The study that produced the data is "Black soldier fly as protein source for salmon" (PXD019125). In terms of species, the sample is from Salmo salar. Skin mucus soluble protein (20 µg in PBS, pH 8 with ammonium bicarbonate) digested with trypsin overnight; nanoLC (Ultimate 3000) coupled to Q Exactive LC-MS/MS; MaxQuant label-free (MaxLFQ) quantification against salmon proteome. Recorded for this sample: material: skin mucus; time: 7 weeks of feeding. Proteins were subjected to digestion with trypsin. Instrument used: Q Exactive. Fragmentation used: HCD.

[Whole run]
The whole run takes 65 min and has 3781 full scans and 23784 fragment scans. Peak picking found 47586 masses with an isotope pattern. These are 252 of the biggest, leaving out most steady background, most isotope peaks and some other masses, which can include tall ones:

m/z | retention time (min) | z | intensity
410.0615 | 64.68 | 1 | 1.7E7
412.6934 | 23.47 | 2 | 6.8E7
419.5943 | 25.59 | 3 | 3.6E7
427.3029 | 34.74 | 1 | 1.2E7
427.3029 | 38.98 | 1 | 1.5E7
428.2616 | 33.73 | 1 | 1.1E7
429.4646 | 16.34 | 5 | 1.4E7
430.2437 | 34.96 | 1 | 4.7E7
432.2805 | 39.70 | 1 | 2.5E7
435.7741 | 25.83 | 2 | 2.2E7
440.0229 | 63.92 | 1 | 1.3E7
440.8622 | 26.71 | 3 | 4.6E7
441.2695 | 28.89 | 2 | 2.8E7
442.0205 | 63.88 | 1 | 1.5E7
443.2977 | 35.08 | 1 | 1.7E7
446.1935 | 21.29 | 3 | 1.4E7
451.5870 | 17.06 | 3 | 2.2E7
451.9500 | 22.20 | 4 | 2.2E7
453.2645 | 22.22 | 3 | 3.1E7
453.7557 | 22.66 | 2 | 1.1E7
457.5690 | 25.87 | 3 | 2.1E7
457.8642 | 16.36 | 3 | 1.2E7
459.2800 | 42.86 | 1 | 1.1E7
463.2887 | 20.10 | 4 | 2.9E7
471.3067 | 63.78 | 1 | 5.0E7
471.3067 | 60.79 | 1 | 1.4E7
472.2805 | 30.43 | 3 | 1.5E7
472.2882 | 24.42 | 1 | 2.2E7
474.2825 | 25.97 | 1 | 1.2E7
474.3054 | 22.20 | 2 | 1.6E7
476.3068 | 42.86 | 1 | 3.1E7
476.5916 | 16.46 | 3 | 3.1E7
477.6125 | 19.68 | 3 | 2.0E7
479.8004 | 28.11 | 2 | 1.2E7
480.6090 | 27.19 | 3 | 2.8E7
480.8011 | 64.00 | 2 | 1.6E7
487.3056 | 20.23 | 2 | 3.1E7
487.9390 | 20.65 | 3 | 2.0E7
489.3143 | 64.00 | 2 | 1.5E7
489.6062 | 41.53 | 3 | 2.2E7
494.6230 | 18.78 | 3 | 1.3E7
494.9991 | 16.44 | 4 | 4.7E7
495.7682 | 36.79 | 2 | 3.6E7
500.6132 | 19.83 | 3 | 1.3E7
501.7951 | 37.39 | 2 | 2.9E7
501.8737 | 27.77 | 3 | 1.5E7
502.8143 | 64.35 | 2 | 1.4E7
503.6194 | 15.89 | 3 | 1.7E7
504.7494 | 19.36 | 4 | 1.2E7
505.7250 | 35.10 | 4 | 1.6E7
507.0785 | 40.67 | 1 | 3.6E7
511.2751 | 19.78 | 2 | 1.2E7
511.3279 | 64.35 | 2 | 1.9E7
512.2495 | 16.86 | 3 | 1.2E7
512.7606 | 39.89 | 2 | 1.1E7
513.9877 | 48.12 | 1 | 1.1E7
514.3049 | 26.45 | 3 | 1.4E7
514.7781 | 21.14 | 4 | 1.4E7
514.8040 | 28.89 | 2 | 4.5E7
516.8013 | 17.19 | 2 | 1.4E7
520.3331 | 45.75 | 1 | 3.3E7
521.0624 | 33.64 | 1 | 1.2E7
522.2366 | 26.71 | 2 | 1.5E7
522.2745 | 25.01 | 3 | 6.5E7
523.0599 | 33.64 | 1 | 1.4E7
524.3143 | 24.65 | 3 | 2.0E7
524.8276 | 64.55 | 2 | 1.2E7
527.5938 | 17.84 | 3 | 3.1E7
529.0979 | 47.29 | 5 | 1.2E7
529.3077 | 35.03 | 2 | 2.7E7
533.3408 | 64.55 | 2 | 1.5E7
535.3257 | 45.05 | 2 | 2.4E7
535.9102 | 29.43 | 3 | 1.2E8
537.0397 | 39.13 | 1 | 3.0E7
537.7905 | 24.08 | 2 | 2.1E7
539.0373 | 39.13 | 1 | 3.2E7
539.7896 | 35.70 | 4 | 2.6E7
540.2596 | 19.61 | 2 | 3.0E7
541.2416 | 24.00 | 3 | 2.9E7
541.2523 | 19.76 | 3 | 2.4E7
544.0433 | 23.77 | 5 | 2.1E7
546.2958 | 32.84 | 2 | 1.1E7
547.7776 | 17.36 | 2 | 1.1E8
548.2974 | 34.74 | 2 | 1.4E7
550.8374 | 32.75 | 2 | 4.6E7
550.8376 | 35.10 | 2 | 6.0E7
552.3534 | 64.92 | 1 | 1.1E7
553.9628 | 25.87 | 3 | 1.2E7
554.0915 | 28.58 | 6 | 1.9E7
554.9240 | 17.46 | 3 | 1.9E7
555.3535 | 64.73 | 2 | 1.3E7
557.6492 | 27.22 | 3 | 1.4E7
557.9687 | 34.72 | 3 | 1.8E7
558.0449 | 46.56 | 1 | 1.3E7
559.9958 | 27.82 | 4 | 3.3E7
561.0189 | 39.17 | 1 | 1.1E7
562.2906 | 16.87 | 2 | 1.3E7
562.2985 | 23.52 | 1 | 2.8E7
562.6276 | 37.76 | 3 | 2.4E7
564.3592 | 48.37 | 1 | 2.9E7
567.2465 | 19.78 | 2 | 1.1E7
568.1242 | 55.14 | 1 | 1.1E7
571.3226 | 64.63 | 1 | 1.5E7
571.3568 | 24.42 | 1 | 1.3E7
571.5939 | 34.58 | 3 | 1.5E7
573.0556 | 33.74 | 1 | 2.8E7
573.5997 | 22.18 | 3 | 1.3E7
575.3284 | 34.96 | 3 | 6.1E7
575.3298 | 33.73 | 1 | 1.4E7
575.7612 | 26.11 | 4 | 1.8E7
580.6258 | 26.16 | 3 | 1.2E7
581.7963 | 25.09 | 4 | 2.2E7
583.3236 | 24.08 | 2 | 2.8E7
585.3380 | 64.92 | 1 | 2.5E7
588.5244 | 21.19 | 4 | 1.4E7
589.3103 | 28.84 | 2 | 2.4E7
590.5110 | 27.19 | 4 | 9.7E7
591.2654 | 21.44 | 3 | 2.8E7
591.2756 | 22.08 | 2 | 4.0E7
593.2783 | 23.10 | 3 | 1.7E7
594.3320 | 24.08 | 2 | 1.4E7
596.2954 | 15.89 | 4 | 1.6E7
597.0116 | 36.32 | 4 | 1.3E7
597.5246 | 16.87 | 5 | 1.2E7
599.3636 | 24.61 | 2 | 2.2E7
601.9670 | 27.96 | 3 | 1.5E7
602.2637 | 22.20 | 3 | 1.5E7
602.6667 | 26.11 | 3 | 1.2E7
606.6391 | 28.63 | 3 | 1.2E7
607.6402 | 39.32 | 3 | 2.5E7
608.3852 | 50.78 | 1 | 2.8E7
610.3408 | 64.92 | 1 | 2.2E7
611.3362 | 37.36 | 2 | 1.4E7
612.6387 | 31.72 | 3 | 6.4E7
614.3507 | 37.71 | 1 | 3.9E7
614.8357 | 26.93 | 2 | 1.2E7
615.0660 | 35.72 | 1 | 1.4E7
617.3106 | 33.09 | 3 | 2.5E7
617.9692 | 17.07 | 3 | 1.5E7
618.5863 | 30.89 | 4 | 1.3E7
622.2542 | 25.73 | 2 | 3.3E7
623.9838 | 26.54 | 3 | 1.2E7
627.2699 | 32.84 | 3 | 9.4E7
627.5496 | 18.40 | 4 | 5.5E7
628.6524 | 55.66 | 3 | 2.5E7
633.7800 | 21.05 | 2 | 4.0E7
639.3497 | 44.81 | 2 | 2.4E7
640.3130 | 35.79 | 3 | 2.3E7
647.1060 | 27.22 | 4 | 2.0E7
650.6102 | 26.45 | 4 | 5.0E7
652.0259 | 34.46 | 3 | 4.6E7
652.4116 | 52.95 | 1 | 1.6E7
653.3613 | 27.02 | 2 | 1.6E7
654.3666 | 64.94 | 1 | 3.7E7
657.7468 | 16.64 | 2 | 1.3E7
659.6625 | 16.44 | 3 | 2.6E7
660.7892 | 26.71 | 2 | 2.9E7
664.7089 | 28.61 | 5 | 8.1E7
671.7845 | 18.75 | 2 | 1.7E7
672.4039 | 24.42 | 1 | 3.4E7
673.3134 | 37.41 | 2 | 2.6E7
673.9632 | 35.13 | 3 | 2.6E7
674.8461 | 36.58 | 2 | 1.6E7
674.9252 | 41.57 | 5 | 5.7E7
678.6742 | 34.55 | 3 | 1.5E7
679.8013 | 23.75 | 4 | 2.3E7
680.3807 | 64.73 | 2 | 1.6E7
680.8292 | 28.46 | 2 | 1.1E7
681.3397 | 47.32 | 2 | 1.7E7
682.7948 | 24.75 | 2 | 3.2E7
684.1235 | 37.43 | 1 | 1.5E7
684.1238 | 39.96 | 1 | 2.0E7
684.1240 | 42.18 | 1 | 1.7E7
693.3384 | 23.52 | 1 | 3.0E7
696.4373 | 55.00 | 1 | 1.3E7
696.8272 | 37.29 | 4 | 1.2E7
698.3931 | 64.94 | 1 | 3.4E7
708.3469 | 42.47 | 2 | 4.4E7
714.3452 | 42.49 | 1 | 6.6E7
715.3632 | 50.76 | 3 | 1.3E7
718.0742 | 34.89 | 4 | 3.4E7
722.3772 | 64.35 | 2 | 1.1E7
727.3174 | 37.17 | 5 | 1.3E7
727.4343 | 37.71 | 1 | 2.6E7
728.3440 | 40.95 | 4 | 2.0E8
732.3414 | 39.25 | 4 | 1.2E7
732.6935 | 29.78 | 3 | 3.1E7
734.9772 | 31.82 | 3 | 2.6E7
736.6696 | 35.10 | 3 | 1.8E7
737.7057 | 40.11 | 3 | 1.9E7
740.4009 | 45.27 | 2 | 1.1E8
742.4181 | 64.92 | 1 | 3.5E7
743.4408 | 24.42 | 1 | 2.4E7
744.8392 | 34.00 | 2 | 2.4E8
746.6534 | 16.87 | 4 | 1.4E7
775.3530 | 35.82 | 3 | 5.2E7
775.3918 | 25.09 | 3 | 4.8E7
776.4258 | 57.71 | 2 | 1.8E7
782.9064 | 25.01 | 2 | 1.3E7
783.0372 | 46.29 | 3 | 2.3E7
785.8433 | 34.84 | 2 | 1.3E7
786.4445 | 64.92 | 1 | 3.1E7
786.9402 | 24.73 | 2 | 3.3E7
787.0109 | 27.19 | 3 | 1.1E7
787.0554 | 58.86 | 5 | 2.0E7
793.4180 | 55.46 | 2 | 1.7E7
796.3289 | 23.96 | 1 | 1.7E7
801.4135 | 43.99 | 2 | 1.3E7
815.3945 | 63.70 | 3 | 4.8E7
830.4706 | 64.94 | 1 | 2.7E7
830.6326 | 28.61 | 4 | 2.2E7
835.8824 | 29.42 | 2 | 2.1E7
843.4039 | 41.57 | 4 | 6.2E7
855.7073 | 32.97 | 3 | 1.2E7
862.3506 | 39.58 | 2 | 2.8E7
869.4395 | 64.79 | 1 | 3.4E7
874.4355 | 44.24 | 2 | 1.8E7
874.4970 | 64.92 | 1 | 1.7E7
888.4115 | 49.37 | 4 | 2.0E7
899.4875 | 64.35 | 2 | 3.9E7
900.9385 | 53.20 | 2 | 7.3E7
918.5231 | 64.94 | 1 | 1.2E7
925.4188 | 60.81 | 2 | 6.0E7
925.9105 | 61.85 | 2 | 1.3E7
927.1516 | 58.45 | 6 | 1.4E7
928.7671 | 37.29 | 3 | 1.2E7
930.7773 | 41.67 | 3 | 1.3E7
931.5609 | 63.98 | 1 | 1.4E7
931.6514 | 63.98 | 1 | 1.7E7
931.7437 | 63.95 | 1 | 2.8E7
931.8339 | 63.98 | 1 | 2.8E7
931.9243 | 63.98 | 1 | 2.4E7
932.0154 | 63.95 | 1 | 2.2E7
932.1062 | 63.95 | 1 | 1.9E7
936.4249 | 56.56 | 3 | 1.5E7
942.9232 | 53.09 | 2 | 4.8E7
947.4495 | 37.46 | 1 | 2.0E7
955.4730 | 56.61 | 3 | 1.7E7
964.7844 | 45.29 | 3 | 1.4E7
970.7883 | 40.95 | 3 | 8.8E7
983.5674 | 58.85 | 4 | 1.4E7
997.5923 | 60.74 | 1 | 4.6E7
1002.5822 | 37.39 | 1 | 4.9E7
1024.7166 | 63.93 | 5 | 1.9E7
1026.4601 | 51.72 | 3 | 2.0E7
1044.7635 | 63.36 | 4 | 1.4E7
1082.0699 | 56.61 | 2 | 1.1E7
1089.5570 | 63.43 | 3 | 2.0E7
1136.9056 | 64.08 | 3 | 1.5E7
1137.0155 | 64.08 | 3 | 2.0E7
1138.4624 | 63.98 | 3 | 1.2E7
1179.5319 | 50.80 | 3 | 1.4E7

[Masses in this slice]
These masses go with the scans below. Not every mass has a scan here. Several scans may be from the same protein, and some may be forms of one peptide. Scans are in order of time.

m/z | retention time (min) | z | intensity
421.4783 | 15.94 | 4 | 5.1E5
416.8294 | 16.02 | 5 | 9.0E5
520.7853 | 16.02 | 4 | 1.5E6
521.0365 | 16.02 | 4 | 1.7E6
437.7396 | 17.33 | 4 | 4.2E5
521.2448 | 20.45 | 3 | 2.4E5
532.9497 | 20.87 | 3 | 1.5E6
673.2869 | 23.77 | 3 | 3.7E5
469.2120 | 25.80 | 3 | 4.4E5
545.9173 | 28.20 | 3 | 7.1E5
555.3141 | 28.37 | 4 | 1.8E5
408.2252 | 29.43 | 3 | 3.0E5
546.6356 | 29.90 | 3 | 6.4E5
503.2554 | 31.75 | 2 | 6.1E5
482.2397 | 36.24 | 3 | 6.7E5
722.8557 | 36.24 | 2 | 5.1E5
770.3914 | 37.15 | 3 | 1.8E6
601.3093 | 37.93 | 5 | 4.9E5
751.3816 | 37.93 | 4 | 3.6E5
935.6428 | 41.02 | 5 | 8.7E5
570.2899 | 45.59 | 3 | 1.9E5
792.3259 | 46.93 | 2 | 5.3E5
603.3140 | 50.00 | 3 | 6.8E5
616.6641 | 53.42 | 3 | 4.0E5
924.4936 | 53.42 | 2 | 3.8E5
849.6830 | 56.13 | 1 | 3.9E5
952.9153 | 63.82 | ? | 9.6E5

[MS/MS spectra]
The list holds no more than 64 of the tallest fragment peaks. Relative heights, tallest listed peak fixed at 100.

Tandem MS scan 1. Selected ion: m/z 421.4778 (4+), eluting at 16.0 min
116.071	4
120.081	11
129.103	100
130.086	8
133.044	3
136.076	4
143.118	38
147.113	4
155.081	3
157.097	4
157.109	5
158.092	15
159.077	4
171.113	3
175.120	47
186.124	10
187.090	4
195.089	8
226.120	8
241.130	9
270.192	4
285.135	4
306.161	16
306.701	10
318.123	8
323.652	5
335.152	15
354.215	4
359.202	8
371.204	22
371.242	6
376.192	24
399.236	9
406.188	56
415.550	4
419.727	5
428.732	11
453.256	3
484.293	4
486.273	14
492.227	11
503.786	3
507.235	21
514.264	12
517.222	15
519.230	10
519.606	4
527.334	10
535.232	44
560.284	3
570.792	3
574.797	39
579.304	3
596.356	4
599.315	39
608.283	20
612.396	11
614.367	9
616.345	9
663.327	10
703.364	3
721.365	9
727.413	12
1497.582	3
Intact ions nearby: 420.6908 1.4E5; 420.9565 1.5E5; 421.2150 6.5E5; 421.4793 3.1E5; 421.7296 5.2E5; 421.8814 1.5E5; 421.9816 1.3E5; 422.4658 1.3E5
Candidate sequences:
1) GLGKGHKFHLTMGGSR, probability 0.90
Source protein: Ribosomal protein L15 (RL15, B5DGV3)
Ion assignments:
m/z 120.08: imm F
m/z 143.12: a2+
m/z 157.11: y1-H2O+
m/z 158.09: y1-NH3+
m/z 171.11: b2+
m/z 175.12: y1+
m/z 376.19: y4+
m/z 507.24: y5+
m/z 608.28: y6+
m/z 703.36: y7-H2O+
m/z 721.37: y7+

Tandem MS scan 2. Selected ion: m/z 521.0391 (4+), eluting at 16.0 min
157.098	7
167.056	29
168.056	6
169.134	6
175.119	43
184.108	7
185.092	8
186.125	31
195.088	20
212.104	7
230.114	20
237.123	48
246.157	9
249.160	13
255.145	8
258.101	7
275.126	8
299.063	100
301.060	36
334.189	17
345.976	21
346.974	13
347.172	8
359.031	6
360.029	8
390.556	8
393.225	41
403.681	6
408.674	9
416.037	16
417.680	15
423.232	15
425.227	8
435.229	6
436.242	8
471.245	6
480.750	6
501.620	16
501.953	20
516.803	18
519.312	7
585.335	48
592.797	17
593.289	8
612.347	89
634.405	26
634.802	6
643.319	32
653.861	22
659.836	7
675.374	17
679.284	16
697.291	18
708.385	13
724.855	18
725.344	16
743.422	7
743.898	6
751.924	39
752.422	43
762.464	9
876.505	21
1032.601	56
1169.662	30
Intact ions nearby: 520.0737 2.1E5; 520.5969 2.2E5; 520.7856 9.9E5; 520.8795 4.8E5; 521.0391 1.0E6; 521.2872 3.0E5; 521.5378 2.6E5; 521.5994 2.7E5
Candidate sequences:
1) GATYGKPVHHGVNQIKFAR as its M+1 isotope, probability 0.90
Source protein: Ribosomal protein L15 (RL15, B5DGV3)
Ion assignments:
m/z 175.12: y1+
m/z 212.10: b3-H2O+
m/z 230.11: b3+
m/z 246.16: y2+
m/z 334.19: int(PVH)
m/z 390.56: y10+++
m/z 393.23: y3+
m/z 436.24: y11+++
m/z 471.25: int(PVHH)
m/z 501.62: y13+++
m/z 501.95: y13+++ 13C
m/z 516.80: y9++
m/z 585.34: y10++
m/z 634.41: y5+
m/z 653.86: y11++
m/z 659.84: b13++
m/z 751.92: y13++
m/z 752.42: y13++ 13C
m/z 762.46: y6+
m/z 876.51: y7+
m/z 1032.60: y9+
m/z 1169.66: y10+

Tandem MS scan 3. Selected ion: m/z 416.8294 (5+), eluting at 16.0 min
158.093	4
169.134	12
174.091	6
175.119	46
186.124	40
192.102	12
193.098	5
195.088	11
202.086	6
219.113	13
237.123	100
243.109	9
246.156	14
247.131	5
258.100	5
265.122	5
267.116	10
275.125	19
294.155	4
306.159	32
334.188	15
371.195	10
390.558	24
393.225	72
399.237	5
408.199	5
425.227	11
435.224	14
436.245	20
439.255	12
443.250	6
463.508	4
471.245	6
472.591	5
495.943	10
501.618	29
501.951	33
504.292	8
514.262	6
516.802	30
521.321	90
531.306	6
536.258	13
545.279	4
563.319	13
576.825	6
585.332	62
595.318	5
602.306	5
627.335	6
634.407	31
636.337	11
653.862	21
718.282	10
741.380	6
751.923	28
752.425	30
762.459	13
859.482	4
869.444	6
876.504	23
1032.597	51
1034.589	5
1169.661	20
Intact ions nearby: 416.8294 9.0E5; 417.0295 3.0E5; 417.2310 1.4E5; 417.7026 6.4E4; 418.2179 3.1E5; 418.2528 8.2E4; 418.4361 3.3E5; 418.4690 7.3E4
Candidate sequences:
1) GATYGKPVHHGVNQIKFAR, probability 0.99
Source protein: Ribosomal protein L15 (RL15, B5DGV3)
Ion assignments:
m/z 158.09: y1-NH3+
m/z 175.12: y1+
m/z 186.12: int(GK)
m/z 195.09: int(HG)
m/z 219.11: int(FA)
m/z 243.11: int(NQ)
m/z 246.16: y2+
m/z 247.13: int(HH-CO)
m/z 275.13: int(HH)
m/z 294.16: int(HGV)
m/z 334.19: int(PVH)
m/z 390.56: y10+++
m/z 393.23: y3+
m/z 408.20: int(HGVN)
m/z 436.25: y11+++
m/z 471.25: int(PVHH)
m/z 501.62: y13+++
m/z 501.95: y13+++ 13C
m/z 504.29: y4-NH3+
m/z 516.80: y9++
m/z 521.32: y4+
m/z 563.32: y15+++
m/z 576.83: y10-NH3++
m/z 585.33: y10++
m/z 627.34: int(PVHHGV)
m/z 634.41: y5+
m/z 653.86: y11++
m/z 751.92: y13++
m/z 752.43: y13++ 13C
m/z 762.46: y6+
m/z 859.48: y7-NH3+
m/z 876.50: y7+
m/z 1032.60: y9+
m/z 1169.66: y10+

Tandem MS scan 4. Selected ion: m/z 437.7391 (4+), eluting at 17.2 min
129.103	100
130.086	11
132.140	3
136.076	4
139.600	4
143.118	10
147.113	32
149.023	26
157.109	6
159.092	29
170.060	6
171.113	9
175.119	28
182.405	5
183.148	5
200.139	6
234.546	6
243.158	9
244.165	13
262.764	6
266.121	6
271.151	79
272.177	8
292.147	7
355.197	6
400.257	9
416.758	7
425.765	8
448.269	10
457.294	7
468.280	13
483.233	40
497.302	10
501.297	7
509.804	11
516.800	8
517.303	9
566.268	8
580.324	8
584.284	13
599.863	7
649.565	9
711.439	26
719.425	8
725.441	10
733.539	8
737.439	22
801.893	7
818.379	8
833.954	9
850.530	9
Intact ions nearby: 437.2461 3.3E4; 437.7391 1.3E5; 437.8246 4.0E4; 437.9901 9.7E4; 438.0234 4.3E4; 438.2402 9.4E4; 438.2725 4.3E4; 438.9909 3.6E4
Candidate sequences:
1) RNPDTQWITRPVHK, probability 0.90
Source protein: Ribosomal protein L15 (RL15, B5DGV3)
Ion assignments:
m/z 129.10: y1-H2O+
m/z 130.09: y1-NH3+
m/z 147.11: y1+
m/z 159.09: imm W
m/z 243.16: a2+
m/z 271.15: b2+
m/z 416.76: y7-H2O++
m/z 425.77: y7++
m/z 483.23: b4+
m/z 509.80: y8-H2O++
m/z 566.27: b5-H2O+
m/z 584.28: b5+
m/z 719.43: y6-H2O+
m/z 737.44: y6+
m/z 850.53: y7+

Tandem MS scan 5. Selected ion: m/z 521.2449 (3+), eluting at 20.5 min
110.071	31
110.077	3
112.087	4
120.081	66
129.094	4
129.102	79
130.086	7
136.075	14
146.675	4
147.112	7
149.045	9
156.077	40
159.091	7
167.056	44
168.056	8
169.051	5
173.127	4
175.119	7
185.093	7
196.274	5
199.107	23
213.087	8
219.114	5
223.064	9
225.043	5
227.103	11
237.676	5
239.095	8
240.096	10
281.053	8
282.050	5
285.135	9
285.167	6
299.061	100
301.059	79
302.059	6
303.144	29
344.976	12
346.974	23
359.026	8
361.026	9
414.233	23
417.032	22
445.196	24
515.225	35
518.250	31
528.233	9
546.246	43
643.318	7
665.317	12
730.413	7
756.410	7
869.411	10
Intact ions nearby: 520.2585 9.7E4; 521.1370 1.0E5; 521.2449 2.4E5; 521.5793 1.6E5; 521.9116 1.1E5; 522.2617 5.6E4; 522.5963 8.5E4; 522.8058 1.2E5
Candidate sequences:
1) RAGC[+57.0215]TFPEKPDFH, probability 0.99
Source protein: Adenosine kinase (LOC100196663, B5DGF0)
Ion assignments:
m/z 110.07: imm H
m/z 112.09: imm R-NH3
m/z 120.08: imm F
m/z 156.08: y1+
m/z 285.14: y2-H2O+
m/z 285.17: b3+
m/z 303.14: y2+
m/z 445.20: b4+
m/z 515.23: y4+
m/z 518.25: a5+
m/z 528.23: b5-H2O+
m/z 546.25: b5+
m/z 643.32: y5+
m/z 869.41: y7+

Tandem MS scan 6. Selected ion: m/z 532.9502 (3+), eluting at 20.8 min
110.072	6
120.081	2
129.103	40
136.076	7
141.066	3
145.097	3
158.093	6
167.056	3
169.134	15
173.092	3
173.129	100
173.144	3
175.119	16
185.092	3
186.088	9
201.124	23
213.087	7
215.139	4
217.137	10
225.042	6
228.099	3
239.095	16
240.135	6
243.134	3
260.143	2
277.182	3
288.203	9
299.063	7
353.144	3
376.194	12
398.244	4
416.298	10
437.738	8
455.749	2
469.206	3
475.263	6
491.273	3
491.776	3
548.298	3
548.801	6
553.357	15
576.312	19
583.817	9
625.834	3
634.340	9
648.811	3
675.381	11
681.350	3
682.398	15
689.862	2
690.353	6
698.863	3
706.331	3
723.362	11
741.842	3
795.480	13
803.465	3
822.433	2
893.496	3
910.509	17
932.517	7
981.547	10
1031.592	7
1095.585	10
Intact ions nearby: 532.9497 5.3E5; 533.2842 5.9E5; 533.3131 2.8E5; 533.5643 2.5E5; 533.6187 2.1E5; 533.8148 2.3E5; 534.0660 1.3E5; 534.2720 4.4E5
Candidate sequences:
1) SLETANADLEHKIR, probability 0.99
Source protein: Keratin, type I cytoskeletal 13 (LOC106600816, A0A1S3R829) (or a close relative)
Ion assignments:
m/z 110.07: imm H
m/z 145.10: int(TA-CO)
m/z 158.09: y1-NH3+
m/z 173.09: int(TA)
m/z 173.13: a2+
m/z 175.12: y1+
m/z 186.09: int(AN)
m/z 201.12: b2+
m/z 215.14: int(LE-CO)
m/z 243.13: int(LE)
m/z 277.18: y4++
m/z 288.20: y2+
m/z 398.24: y6++
m/z 416.30: y3+
m/z 491.27: y8++
m/z 491.78: y8++ 13C
m/z 548.30: y9++
m/z 553.36: y4+
m/z 583.82: y10++
m/z 625.83: y11-NH3++
m/z 634.34: y11++
m/z 682.40: y5+
m/z 689.86: y12-H2O++
m/z 690.35: y12-NH3++
m/z 698.86: y12++
m/z 795.48: y6+
m/z 910.51: y7+
m/z 981.55: y8+
m/z 1095.59: y9+

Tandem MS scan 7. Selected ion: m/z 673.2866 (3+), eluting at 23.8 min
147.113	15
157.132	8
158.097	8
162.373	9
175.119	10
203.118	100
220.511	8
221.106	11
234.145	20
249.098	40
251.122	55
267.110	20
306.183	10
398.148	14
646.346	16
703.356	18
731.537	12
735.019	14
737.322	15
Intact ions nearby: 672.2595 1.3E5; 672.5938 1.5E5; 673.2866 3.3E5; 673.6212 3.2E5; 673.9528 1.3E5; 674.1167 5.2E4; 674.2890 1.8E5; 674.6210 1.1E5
Candidate sequences: unknown

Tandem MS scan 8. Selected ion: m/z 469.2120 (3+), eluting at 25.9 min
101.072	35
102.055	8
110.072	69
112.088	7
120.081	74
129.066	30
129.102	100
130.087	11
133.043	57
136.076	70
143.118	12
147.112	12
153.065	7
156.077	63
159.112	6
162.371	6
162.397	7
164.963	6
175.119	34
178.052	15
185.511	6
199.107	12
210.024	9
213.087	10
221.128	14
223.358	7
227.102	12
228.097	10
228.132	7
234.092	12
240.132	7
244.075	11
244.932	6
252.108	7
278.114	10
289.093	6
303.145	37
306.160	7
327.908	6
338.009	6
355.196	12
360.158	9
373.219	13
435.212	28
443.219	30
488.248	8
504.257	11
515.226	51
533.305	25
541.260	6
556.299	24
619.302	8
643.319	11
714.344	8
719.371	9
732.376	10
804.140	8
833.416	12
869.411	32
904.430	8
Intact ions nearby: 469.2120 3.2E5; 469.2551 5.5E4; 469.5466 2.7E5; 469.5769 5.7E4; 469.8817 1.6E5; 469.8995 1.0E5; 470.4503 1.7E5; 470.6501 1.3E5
Relative to scan 5, the neutral mass is about 156.10 Da lighter. The peaks in common include that scan's y1+, y2+, y4+, y5+ and y7+. Shifted by that mass: scan 5's b3+ to 129.07 (b2+ here), b4+ to 289.09 (b3+ here).
Candidate sequences:
1) AGC[+57.0215]TFPEKPDFH, probability 0.99
Source protein: Adenosine kinase (LOC100196663, B5DGF0)
Ion assignments:
m/z 101.07: a2+
m/z 102.06: imm E
m/z 110.07: imm H
m/z 120.08: imm F
m/z 129.07: b2+
m/z 133.04: imm C(cam)
m/z 156.08: y1+
m/z 289.09: b3+
m/z 303.15: y2+
m/z 355.20: int(PEK)
m/z 360.16: int(PDF)
m/z 435.21: y7++
m/z 488.25: int(KPDF)
m/z 515.23: y4+
m/z 643.32: y5+
m/z 714.34: int(PEKPDF)
m/z 869.41: y7+

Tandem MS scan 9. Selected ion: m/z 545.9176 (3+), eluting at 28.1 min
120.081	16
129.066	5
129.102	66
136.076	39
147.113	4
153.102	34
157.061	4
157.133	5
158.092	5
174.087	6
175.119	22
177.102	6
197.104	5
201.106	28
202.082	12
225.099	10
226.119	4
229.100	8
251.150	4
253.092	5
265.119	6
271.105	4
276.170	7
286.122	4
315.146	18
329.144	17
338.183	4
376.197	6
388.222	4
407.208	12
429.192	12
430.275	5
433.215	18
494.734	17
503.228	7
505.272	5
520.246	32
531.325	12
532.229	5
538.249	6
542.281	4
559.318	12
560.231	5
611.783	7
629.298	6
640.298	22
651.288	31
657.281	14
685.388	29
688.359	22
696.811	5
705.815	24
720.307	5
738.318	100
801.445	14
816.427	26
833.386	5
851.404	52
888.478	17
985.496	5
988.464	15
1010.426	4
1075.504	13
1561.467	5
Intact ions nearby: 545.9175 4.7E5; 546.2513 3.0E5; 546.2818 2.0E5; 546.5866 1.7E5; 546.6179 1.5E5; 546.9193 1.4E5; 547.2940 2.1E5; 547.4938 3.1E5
Candidate sequences:
1) GAPMGFSHLSMSGGGSR, probability 0.99
Source protein: Keratin, type I cytoskeletal 13 (LOC106600816, A0A1S3R829) (or a close relative)
Ion assignments:
m/z 120.08: imm F
m/z 129.07: b2+
m/z 158.09: y1-NH3+
m/z 175.12: y1+
m/z 197.10: int(SH-CO)
m/z 201.11: int(PM-CO)
m/z 202.08: int(SGG)
m/z 225.10: int(SH)
m/z 226.12: b3+
m/z 229.10: int(PM)
m/z 251.15: int(HL)
m/z 286.12: int(PMG)
m/z 338.18: int(SHL)
m/z 376.20: y4+
m/z 433.22: y5+
m/z 494.73: y10++
m/z 503.23: y15+++
m/z 520.25: y6+
m/z 538.25: y11++
m/z 611.78: y12++
m/z 640.30: y13++
m/z 651.29: y7+
m/z 657.28: int(PMGFSH)
m/z 696.81: y14-H2O++
m/z 705.82: y14++
m/z 720.31: y8-H2O+
m/z 738.32: y8+
m/z 833.39: y9-H2O+
m/z 851.40: y9+
m/z 988.46: y10+
m/z 1075.50: y11+

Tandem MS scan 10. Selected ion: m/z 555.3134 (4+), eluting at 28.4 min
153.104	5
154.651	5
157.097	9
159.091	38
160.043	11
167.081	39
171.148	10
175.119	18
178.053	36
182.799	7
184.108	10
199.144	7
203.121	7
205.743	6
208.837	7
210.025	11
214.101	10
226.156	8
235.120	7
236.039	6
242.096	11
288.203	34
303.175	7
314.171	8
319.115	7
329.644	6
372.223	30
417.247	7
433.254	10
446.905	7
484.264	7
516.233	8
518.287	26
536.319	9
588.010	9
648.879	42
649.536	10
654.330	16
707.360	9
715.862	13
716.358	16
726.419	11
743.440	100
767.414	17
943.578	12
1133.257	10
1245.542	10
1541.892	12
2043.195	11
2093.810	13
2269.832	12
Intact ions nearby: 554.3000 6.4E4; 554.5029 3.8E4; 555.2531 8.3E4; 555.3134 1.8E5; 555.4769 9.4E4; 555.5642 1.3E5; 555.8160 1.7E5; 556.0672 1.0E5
Candidate sequences:
1) QMVVDVLHPGKATVPKTEIR, probability 0.90
Source protein: 40S ribosomal protein S24 (rps24, A0A1S3N6B7)
Ion assignments:
m/z 171.15: int(VV-CO)
m/z 175.12: y1+
m/z 199.14: int(VV)
m/z 226.16: int(PK)
m/z 235.12: int(HP)
m/z 242.10: b2-H2O+
m/z 288.20: y2+
m/z 314.17: int(VVD)
m/z 372.22: y6++
m/z 417.25: y3+
m/z 518.29: y4+
m/z 648.88: y12++
m/z 654.33: b6-H2O+
m/z 726.42: y6-NH3+
m/z 743.44: y6+
m/z 767.41: b7-H2O+

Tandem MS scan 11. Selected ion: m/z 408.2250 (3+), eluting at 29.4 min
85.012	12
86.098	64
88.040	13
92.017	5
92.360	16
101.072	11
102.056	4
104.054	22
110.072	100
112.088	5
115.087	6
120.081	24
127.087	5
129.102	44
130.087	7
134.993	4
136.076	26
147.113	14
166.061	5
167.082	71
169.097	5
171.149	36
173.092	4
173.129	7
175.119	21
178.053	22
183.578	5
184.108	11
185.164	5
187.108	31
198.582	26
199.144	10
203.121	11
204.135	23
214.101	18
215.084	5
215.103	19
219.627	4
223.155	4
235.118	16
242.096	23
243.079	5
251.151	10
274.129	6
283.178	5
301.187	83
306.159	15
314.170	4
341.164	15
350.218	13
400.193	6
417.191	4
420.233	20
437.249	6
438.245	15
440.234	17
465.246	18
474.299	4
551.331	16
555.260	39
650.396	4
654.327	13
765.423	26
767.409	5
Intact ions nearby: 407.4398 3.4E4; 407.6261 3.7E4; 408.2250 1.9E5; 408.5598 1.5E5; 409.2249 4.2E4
Candidate sequences:
1) QMVVDVLHPGK, probability 0.99
Source protein: 40S ribosomal protein S24 (rps24, A0A1S3N6B7)
Ion assignments:
m/z 86.10: imm L/I
m/z 88.04: imm D
m/z 101.07: a1+
m/z 104.05: imm M
m/z 110.07: imm H
m/z 129.10: y1-H2O+
m/z 130.09: y1-NH3+
m/z 147.11: y1+
m/z 171.15: int(VV-CO)
m/z 187.11: y2-NH3+
m/z 199.14: int(VV)
m/z 204.14: y2+
m/z 215.10: int(VD)
m/z 219.63: y4++
m/z 223.16: int(LH-CO)
m/z 235.12: int(HP)
m/z 242.10: b2-H2O+
m/z 243.08: b2-NH3+
m/z 251.15: int(LH)
m/z 283.18: y3-H2O+
m/z 301.19: y3+
m/z 314.17: int(VVD)
m/z 341.16: b3-H2O+
m/z 350.22: int(VLH)
m/z 420.23: y4-H2O+
m/z 438.25: y4+
m/z 440.23: b4-H2O+
m/z 465.25: int(DVLH)
m/z 551.33: y5+
m/z 555.26: b5-H2O+
m/z 650.40: y6+
m/z 654.33: b6-H2O+
m/z 765.42: y7+
m/z 767.41: b7-H2O+

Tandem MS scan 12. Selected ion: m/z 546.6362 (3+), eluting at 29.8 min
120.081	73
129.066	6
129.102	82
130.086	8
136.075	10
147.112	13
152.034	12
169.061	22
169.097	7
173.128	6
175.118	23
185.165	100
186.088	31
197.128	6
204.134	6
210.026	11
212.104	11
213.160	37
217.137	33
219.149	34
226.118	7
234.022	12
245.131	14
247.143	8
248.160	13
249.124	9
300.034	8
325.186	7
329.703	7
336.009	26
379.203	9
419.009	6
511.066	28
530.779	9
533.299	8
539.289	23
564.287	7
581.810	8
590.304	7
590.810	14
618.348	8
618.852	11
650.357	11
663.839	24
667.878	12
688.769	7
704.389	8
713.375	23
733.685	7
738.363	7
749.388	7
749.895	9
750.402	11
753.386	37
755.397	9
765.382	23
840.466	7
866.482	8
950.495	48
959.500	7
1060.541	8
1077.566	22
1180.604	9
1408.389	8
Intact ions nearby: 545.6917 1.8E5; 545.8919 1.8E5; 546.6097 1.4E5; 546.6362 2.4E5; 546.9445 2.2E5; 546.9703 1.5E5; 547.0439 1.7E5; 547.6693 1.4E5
Candidate sequences:
1) IVVFTQGKDGTIMTK, probability 0.99
Source protein: Adenosine kinase (LOC100196663, B5DGF0)
Ion assignments:
m/z 120.08: imm F
m/z 129.10: y1-H2O+
m/z 130.09: y1-NH3+
m/z 147.11: y1+
m/z 185.17: a2+
m/z 213.16: b2+
m/z 248.16: y2+
m/z 379.20: y3+
m/z 530.78: y10-H2O++
m/z 590.30: y11++
m/z 650.36: y6+
m/z 663.84: y12++
m/z 713.38: y13++
m/z 765.38: y7+
m/z 950.50: y9+
m/z 1060.54: y10-H2O+

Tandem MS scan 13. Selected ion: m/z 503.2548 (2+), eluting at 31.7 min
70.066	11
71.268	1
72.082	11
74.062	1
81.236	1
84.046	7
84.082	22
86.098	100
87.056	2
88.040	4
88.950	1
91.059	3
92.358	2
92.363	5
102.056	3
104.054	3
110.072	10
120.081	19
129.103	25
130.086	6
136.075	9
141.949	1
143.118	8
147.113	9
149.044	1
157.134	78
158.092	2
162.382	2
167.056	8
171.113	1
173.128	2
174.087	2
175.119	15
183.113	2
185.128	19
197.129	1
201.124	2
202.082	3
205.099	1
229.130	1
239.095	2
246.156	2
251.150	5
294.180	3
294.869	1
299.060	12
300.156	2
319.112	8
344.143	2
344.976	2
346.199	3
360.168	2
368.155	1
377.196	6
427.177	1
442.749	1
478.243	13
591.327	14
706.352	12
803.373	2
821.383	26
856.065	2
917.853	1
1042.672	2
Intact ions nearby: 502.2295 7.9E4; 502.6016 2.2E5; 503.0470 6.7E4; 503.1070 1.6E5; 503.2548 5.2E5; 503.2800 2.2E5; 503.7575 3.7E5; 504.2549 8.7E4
Candidate sequences:
1) ALDDLTMAR, probability 0.99
Source protein: Keratin, type I cytoskeletal 13 (LOC106600816, A0A1S3R829) (or a close relative)
Ion assignments:
m/z 86.10: imm L/I
m/z 88.04: imm D
m/z 104.05: imm M
m/z 157.13: a2+
m/z 158.09: y1-NH3+
m/z 175.12: y1+
m/z 185.13: b2+
m/z 229.13: y2-NH3+
m/z 246.16: y2+
m/z 300.16: b3+
m/z 344.14: int(LDD)
m/z 360.17: y3-NH3+
m/z 377.20: y3+
m/z 478.24: y4+
m/z 591.33: y5+
m/z 706.35: y6+
m/z 803.37: y7-H2O+
m/z 821.38: y7+

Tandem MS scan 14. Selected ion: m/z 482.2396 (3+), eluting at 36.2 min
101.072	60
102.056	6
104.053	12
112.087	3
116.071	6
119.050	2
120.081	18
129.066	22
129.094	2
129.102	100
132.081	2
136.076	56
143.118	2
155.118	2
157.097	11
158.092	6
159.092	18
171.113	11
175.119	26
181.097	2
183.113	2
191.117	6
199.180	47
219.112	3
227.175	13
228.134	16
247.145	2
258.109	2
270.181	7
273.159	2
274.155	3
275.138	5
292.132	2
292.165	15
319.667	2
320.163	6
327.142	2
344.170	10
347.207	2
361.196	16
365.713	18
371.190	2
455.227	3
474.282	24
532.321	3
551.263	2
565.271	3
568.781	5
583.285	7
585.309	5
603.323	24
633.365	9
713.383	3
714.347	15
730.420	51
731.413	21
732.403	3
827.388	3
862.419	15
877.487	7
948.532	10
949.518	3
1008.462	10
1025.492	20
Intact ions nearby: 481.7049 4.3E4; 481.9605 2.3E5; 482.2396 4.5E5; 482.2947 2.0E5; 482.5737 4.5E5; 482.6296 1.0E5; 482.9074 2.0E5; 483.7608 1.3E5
Candidate sequences:
1) GAYKYMQELWR, probability 0.99
Source protein: Ribosomal protein L15 (RL15, B5DGV3)
Ion assignments:
m/z 101.07: a2+
m/z 102.06: imm E
m/z 104.05: imm M
m/z 112.09: imm R-NH3
m/z 129.07: b2+
m/z 136.08: imm Y
m/z 158.09: y1-NH3+
m/z 159.09: imm W
m/z 175.12: y1+
m/z 258.11: int(QE)
m/z 292.13: b3+
m/z 292.17: int(YK)
m/z 344.17: y2-NH3+
m/z 361.20: y2+
m/z 371.19: int(QEL)
m/z 455.23: int(YKY)
m/z 474.28: y3+
m/z 551.26: int(KYMQ)
m/z 565.27: b5-H2O+
m/z 568.78: y8-NH3++
m/z 583.29: b5+
m/z 585.31: y4-H2O+
m/z 603.32: y4+
m/z 713.38: y5-H2O+
m/z 714.35: y5-NH3+
m/z 862.42: y6+
m/z 1008.46: y7-NH3+
m/z 1025.49: y7+

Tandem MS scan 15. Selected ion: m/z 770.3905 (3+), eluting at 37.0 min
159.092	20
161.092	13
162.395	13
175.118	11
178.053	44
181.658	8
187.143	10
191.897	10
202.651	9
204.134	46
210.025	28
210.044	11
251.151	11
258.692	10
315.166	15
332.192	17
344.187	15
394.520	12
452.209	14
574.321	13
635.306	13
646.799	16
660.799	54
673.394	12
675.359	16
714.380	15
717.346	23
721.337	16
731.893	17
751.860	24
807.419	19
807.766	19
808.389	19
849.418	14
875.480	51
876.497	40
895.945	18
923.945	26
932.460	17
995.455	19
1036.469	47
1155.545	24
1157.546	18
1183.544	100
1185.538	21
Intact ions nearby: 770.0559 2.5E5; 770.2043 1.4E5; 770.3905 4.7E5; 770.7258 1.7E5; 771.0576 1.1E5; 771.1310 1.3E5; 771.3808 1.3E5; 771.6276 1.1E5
Candidate sequences:
1) TSPTGRDYSAFHLSITELQGK as its M+1 isotope, probability 0.90
Source protein: Keratin, type I cytoskeletal 13 (LOC106600816, A0A1S3R829) (or a close relative)
Ion assignments:
m/z 161.09: a2+
m/z 204.13: y2+
m/z 251.15: int(HL)
m/z 315.17: y3-NH3+
m/z 332.19: y3+
m/z 574.32: y5+
m/z 660.80: b12++
m/z 675.36: y6+
m/z 717.35: b13++
m/z 751.86: b14-H2O++
m/z 808.39: b15-H2O++
m/z 875.48: y8+
m/z 923.95: b17-NH3++
m/z 932.46: b17++
m/z 1036.47: b10+
m/z 1155.55: a11+
m/z 1183.54: b11+

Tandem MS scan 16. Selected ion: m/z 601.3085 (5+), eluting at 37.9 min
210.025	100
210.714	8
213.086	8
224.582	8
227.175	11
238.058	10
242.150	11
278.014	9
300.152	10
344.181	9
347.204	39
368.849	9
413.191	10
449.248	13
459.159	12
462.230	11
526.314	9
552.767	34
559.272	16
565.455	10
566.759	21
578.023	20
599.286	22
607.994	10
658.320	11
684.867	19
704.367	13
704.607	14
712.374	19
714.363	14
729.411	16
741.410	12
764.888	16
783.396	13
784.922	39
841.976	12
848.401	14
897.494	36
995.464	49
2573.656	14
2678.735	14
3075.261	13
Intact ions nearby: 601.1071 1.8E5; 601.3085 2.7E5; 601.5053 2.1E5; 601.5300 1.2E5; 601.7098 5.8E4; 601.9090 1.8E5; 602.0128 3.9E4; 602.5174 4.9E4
Candidate sequences:
1) TSPTGRDYSAFHLSITELQGKIHDATR as its M+1 isotope, probability 0.90
Source protein: Keratin, type I cytoskeletal 13 (LOC106600816, A0A1S3R829) (or a close relative)
Ion assignments:
m/z 300.15: y5++
m/z 344.18: int(ITE)
m/z 347.20: y3+
m/z 449.25: y8++
m/z 462.23: y4+
m/z 599.29: y5+
m/z 684.87: y12++
m/z 712.37: y6+
m/z 741.41: y13++
m/z 784.92: y14++
m/z 897.49: y8+

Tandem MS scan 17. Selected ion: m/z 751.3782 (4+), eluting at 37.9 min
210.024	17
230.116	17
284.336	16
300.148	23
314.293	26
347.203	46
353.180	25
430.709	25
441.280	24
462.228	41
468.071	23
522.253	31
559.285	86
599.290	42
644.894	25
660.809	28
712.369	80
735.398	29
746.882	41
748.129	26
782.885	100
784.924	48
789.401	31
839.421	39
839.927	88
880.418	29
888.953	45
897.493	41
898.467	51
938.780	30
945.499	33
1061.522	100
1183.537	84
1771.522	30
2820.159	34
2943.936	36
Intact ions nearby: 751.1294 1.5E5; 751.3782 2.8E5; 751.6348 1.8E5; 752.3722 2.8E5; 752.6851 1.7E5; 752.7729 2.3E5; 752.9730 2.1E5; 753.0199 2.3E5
Candidate sequences:
1) TSPTGRDYSAFHLSITELQGKIHDATR as its M+1 isotope, probability 0.75
2) TSPTGRDYSAFHLSITELQ[+0.9840]GKIHDATR, probability 0.10
Deamidation and a 13C precursor both add about 1 Da.
Source protein: Keratin, type I cytoskeletal 13 (LOC106600816, A0A1S3R829) (or a close relative)
Ion assignments under the best match:
m/z 300.15: y5++
m/z 347.20: y3+
m/z 462.23: y4+
m/z 599.29: y5+
m/z 660.81: b12++
m/z 712.37: y6+
m/z 746.88: p-NH3++++
m/z 784.92: y14++
m/z 897.49: y8+
m/z 1183.54: b11+

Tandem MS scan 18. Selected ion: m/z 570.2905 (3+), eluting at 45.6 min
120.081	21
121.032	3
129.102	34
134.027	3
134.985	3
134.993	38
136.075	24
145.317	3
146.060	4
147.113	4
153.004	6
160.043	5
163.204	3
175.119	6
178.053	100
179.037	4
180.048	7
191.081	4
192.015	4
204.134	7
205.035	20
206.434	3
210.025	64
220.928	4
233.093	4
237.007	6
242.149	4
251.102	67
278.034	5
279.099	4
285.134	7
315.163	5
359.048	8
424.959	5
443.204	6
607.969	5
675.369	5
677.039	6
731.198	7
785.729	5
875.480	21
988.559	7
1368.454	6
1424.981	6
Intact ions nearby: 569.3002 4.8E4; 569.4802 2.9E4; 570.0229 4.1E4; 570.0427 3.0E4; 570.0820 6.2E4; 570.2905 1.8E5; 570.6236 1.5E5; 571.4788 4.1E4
Candidate sequences:
1) DYSAFHLSITELQGK, probability 0.85
Source protein: Keratin, type I cytoskeletal 13 (LOC106600816, A0A1S3R829) (or a close relative)
Ion assignments:
m/z 120.08: imm F
m/z 129.10: y1-H2O+
m/z 136.08: imm Y
m/z 147.11: y1+
m/z 204.13: y2+
m/z 251.10: a2+
m/z 279.10: b2+
m/z 315.16: y3-NH3+
m/z 443.20: int(SAFH)
m/z 675.37: y6+
m/z 875.48: y8+
m/z 988.56: y9+

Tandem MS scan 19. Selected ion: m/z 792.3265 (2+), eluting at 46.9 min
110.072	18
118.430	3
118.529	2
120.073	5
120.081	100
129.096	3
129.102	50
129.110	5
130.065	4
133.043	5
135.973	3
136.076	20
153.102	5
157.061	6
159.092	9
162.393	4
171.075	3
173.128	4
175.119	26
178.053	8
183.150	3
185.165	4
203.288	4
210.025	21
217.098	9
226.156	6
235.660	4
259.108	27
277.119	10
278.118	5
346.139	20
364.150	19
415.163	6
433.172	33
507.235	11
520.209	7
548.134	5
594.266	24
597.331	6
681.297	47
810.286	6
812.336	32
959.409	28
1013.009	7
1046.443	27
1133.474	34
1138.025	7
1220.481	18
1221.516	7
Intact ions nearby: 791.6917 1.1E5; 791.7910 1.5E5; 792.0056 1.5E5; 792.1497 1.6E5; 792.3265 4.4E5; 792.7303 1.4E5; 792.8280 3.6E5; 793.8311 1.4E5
Candidate sequences:
1) [+42.0106]-SFSSSSFMSSGGSMR, probability 0.99
Source protein: Keratin, type I cytoskeletal 13 (LOC106600816, A0A1S3R829) (or a close relative)
Ion assignments:
m/z 120.08: imm F
m/z 175.12: y1+
m/z 259.11: b2-H2O+
m/z 277.12: b2+
m/z 346.14: b3-H2O+
m/z 364.15: b3+
m/z 433.17: b4-H2O+
m/z 507.24: y5+
m/z 520.21: b5-H2O+
m/z 594.27: y6+
m/z 681.30: y7+
m/z 812.34: y8+
m/z 959.41: y9+
m/z 1046.44: y10+
m/z 1133.47: y11+

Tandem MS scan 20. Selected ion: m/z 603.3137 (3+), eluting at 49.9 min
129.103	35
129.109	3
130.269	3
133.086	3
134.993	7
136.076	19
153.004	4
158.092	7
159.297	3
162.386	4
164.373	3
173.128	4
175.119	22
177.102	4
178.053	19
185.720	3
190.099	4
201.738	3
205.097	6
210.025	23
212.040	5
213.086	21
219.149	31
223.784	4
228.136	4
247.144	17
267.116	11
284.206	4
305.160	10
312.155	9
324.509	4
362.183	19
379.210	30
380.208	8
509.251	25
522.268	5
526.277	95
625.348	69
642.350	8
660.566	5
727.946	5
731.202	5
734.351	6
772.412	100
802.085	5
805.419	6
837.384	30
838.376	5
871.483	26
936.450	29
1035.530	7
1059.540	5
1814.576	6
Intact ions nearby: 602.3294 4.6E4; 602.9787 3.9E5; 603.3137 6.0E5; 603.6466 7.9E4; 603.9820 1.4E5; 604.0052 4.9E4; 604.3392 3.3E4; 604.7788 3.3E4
Candidate sequences:
1) MYKTTPDVVFVFGFR as its M+1 isotope, probability 0.99
Source protein: 40S ribosomal protein S24 (rps24, A0A1S3N6B7)
Ion assignments:
m/z 136.08: imm Y
m/z 158.09: y1-NH3+
m/z 175.12: y1+
m/z 177.10: int(FG-CO)
m/z 205.10: int(FG)
m/z 213.09: int(PD)
m/z 219.15: int(VF-CO)
m/z 247.14: int(VF)
m/z 267.12: a2+
m/z 305.16: y2-NH3+
m/z 312.16: int(PDV)
m/z 362.18: y3-NH3+
m/z 379.21: y3+
m/z 509.25: y4-NH3+
m/z 526.28: y4+
m/z 625.35: y5+
m/z 642.35: y11++
m/z 772.41: y6+
m/z 837.38: b7+
m/z 871.48: y7+
m/z 936.45: b8+
m/z 1035.53: b9+

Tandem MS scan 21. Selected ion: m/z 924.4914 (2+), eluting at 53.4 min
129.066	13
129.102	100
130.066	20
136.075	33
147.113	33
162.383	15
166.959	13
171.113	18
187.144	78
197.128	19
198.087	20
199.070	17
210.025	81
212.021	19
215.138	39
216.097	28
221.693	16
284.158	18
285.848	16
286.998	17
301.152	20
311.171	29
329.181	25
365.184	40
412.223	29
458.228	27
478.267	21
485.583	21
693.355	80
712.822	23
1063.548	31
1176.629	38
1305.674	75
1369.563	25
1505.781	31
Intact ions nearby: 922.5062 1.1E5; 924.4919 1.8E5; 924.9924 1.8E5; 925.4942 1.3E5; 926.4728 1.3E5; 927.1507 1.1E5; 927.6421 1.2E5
Candidate sequences:
1) TLQSLEIELQSQISMK, probability 0.99
Source protein: Keratin, type I cytoskeletal 13 (LOC106600816, A0A1S3R829) (or a close relative)
Ion assignments:
m/z 129.10: y1-H2O+
m/z 147.11: y1+
m/z 187.14: a2+
m/z 197.13: b2-H2O+
m/z 198.09: int(QS-H2O)
m/z 215.14: b2+
m/z 216.10: int(QS)
m/z 311.17: int(LQS-H2O)
m/z 329.18: int(LQS)
m/z 365.18: y3+
m/z 412.22: b4-H2O+
m/z 478.27: y4+
m/z 693.36: y6+
m/z 1063.55: y9+
m/z 1176.63: y10+
m/z 1305.67: y11+
m/z 1505.78: y13+

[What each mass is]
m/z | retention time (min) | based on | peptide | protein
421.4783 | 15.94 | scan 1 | GLGKGHKFHLTMGGSR | RL15
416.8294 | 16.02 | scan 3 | GATYGKPVHHGVNQIKFAR | RL15
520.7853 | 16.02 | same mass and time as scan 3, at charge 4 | GATYGKPVHHGVNQIKFAR | RL15
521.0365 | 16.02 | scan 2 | GATYGKPVHHGVNQIKFAR as its M+1 isotope | RL15
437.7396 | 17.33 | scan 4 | RNPDTQWITRPVHK | RL15
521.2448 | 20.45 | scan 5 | RAGC[+57.0215]TFPEKPDFH | Adenosine kinase (B5DGF0)
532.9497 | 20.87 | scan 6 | SLETANADLEHKIR | Keratin, type I cytoskeletal 13 (A0A1S3R829) (or a close relative)
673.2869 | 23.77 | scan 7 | unknown | -
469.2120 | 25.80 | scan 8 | AGC[+57.0215]TFPEKPDFH | Adenosine kinase (B5DGF0)
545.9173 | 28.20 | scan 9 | GAPMGFSHLSMSGGGSR | Keratin, type I cytoskeletal 13 (A0A1S3R829) (or a close relative)
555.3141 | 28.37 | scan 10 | QMVVDVLHPGKATVPKTEIR | rps24
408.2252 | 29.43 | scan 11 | QMVVDVLHPGK | rps24
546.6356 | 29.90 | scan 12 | IVVFTQGKDGTIMTK | Adenosine kinase (B5DGF0)
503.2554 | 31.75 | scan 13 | ALDDLTMAR | Keratin, type I cytoskeletal 13 (A0A1S3R829) (or a close relative)
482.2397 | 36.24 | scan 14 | GAYKYMQELWR | RL15
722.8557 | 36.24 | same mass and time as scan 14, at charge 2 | GAYKYMQELWR | RL15
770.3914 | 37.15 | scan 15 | TSPTGRDYSAFHLSITELQGK as its M+1 isotope | Keratin, type I cytoskeletal 13 (A0A1S3R829) (or a close relative)
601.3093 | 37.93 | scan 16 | TSPTGRDYSAFHLSITELQGKIHDATR as its M+1 isotope | Keratin, type I cytoskeletal 13 (A0A1S3R829) (or a close relative)
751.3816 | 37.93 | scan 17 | TSPTGRDYSAFHLSITELQGKIHDATR as its M+1 isotope (uncertain) | Keratin, type I cytoskeletal 13 (A0A1S3R829) (or a close relative)
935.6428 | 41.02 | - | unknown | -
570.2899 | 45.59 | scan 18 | DYSAFHLSITELQGK | Keratin, type I cytoskeletal 13 (A0A1S3R829) (or a close relative)
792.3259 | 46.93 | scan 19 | [+42.0106]-SFSSSSFMSSGGSMR | Keratin, type I cytoskeletal 13 (A0A1S3R829) (or a close relative)
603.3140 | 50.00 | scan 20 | MYKTTPDVVFVFGFR as its M+1 isotope | rps24
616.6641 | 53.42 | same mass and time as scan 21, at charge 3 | TLQSLEIELQSQISMK | Keratin, type I cytoskeletal 13 (A0A1S3R829) (or a close relative)
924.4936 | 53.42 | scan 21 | TLQSLEIELQSQISMK | Keratin, type I cytoskeletal 13 (A0A1S3R829) (or a close relative)
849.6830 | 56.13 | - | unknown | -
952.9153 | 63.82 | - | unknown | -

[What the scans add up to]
- Scans 1, 2, 3, 4 and 14: 4 peptides of Ribosomal protein L15 (RL15, B5DGV3). These scans cover residues 2-12, 78-96, 144-157 and 173-188 of its 204 residues.
- Scans 5, 8 and 12: 3 peptides of Adenosine kinase (LOC100196663, B5DGF0). These scans cover residues 299-313 and 372-384 of its 384 residues.
- Scans 6, 9, 13, 15, 16, 17, 18, 19 and 21: 8 peptides of Keratin, type I cytoskeletal 13 (LOC106600816, A0A1S3R829). These scans cover residues 2-33, 111-124, 131-157, 200-208 and 313-328 of its 443 residues.
- Scans 10, 11 and 20: 3 peptides of 40S ribosomal protein S24 (rps24, A0A1S3N6B7). These scans cover residues 22-41 and 47-61 of its 145 residues.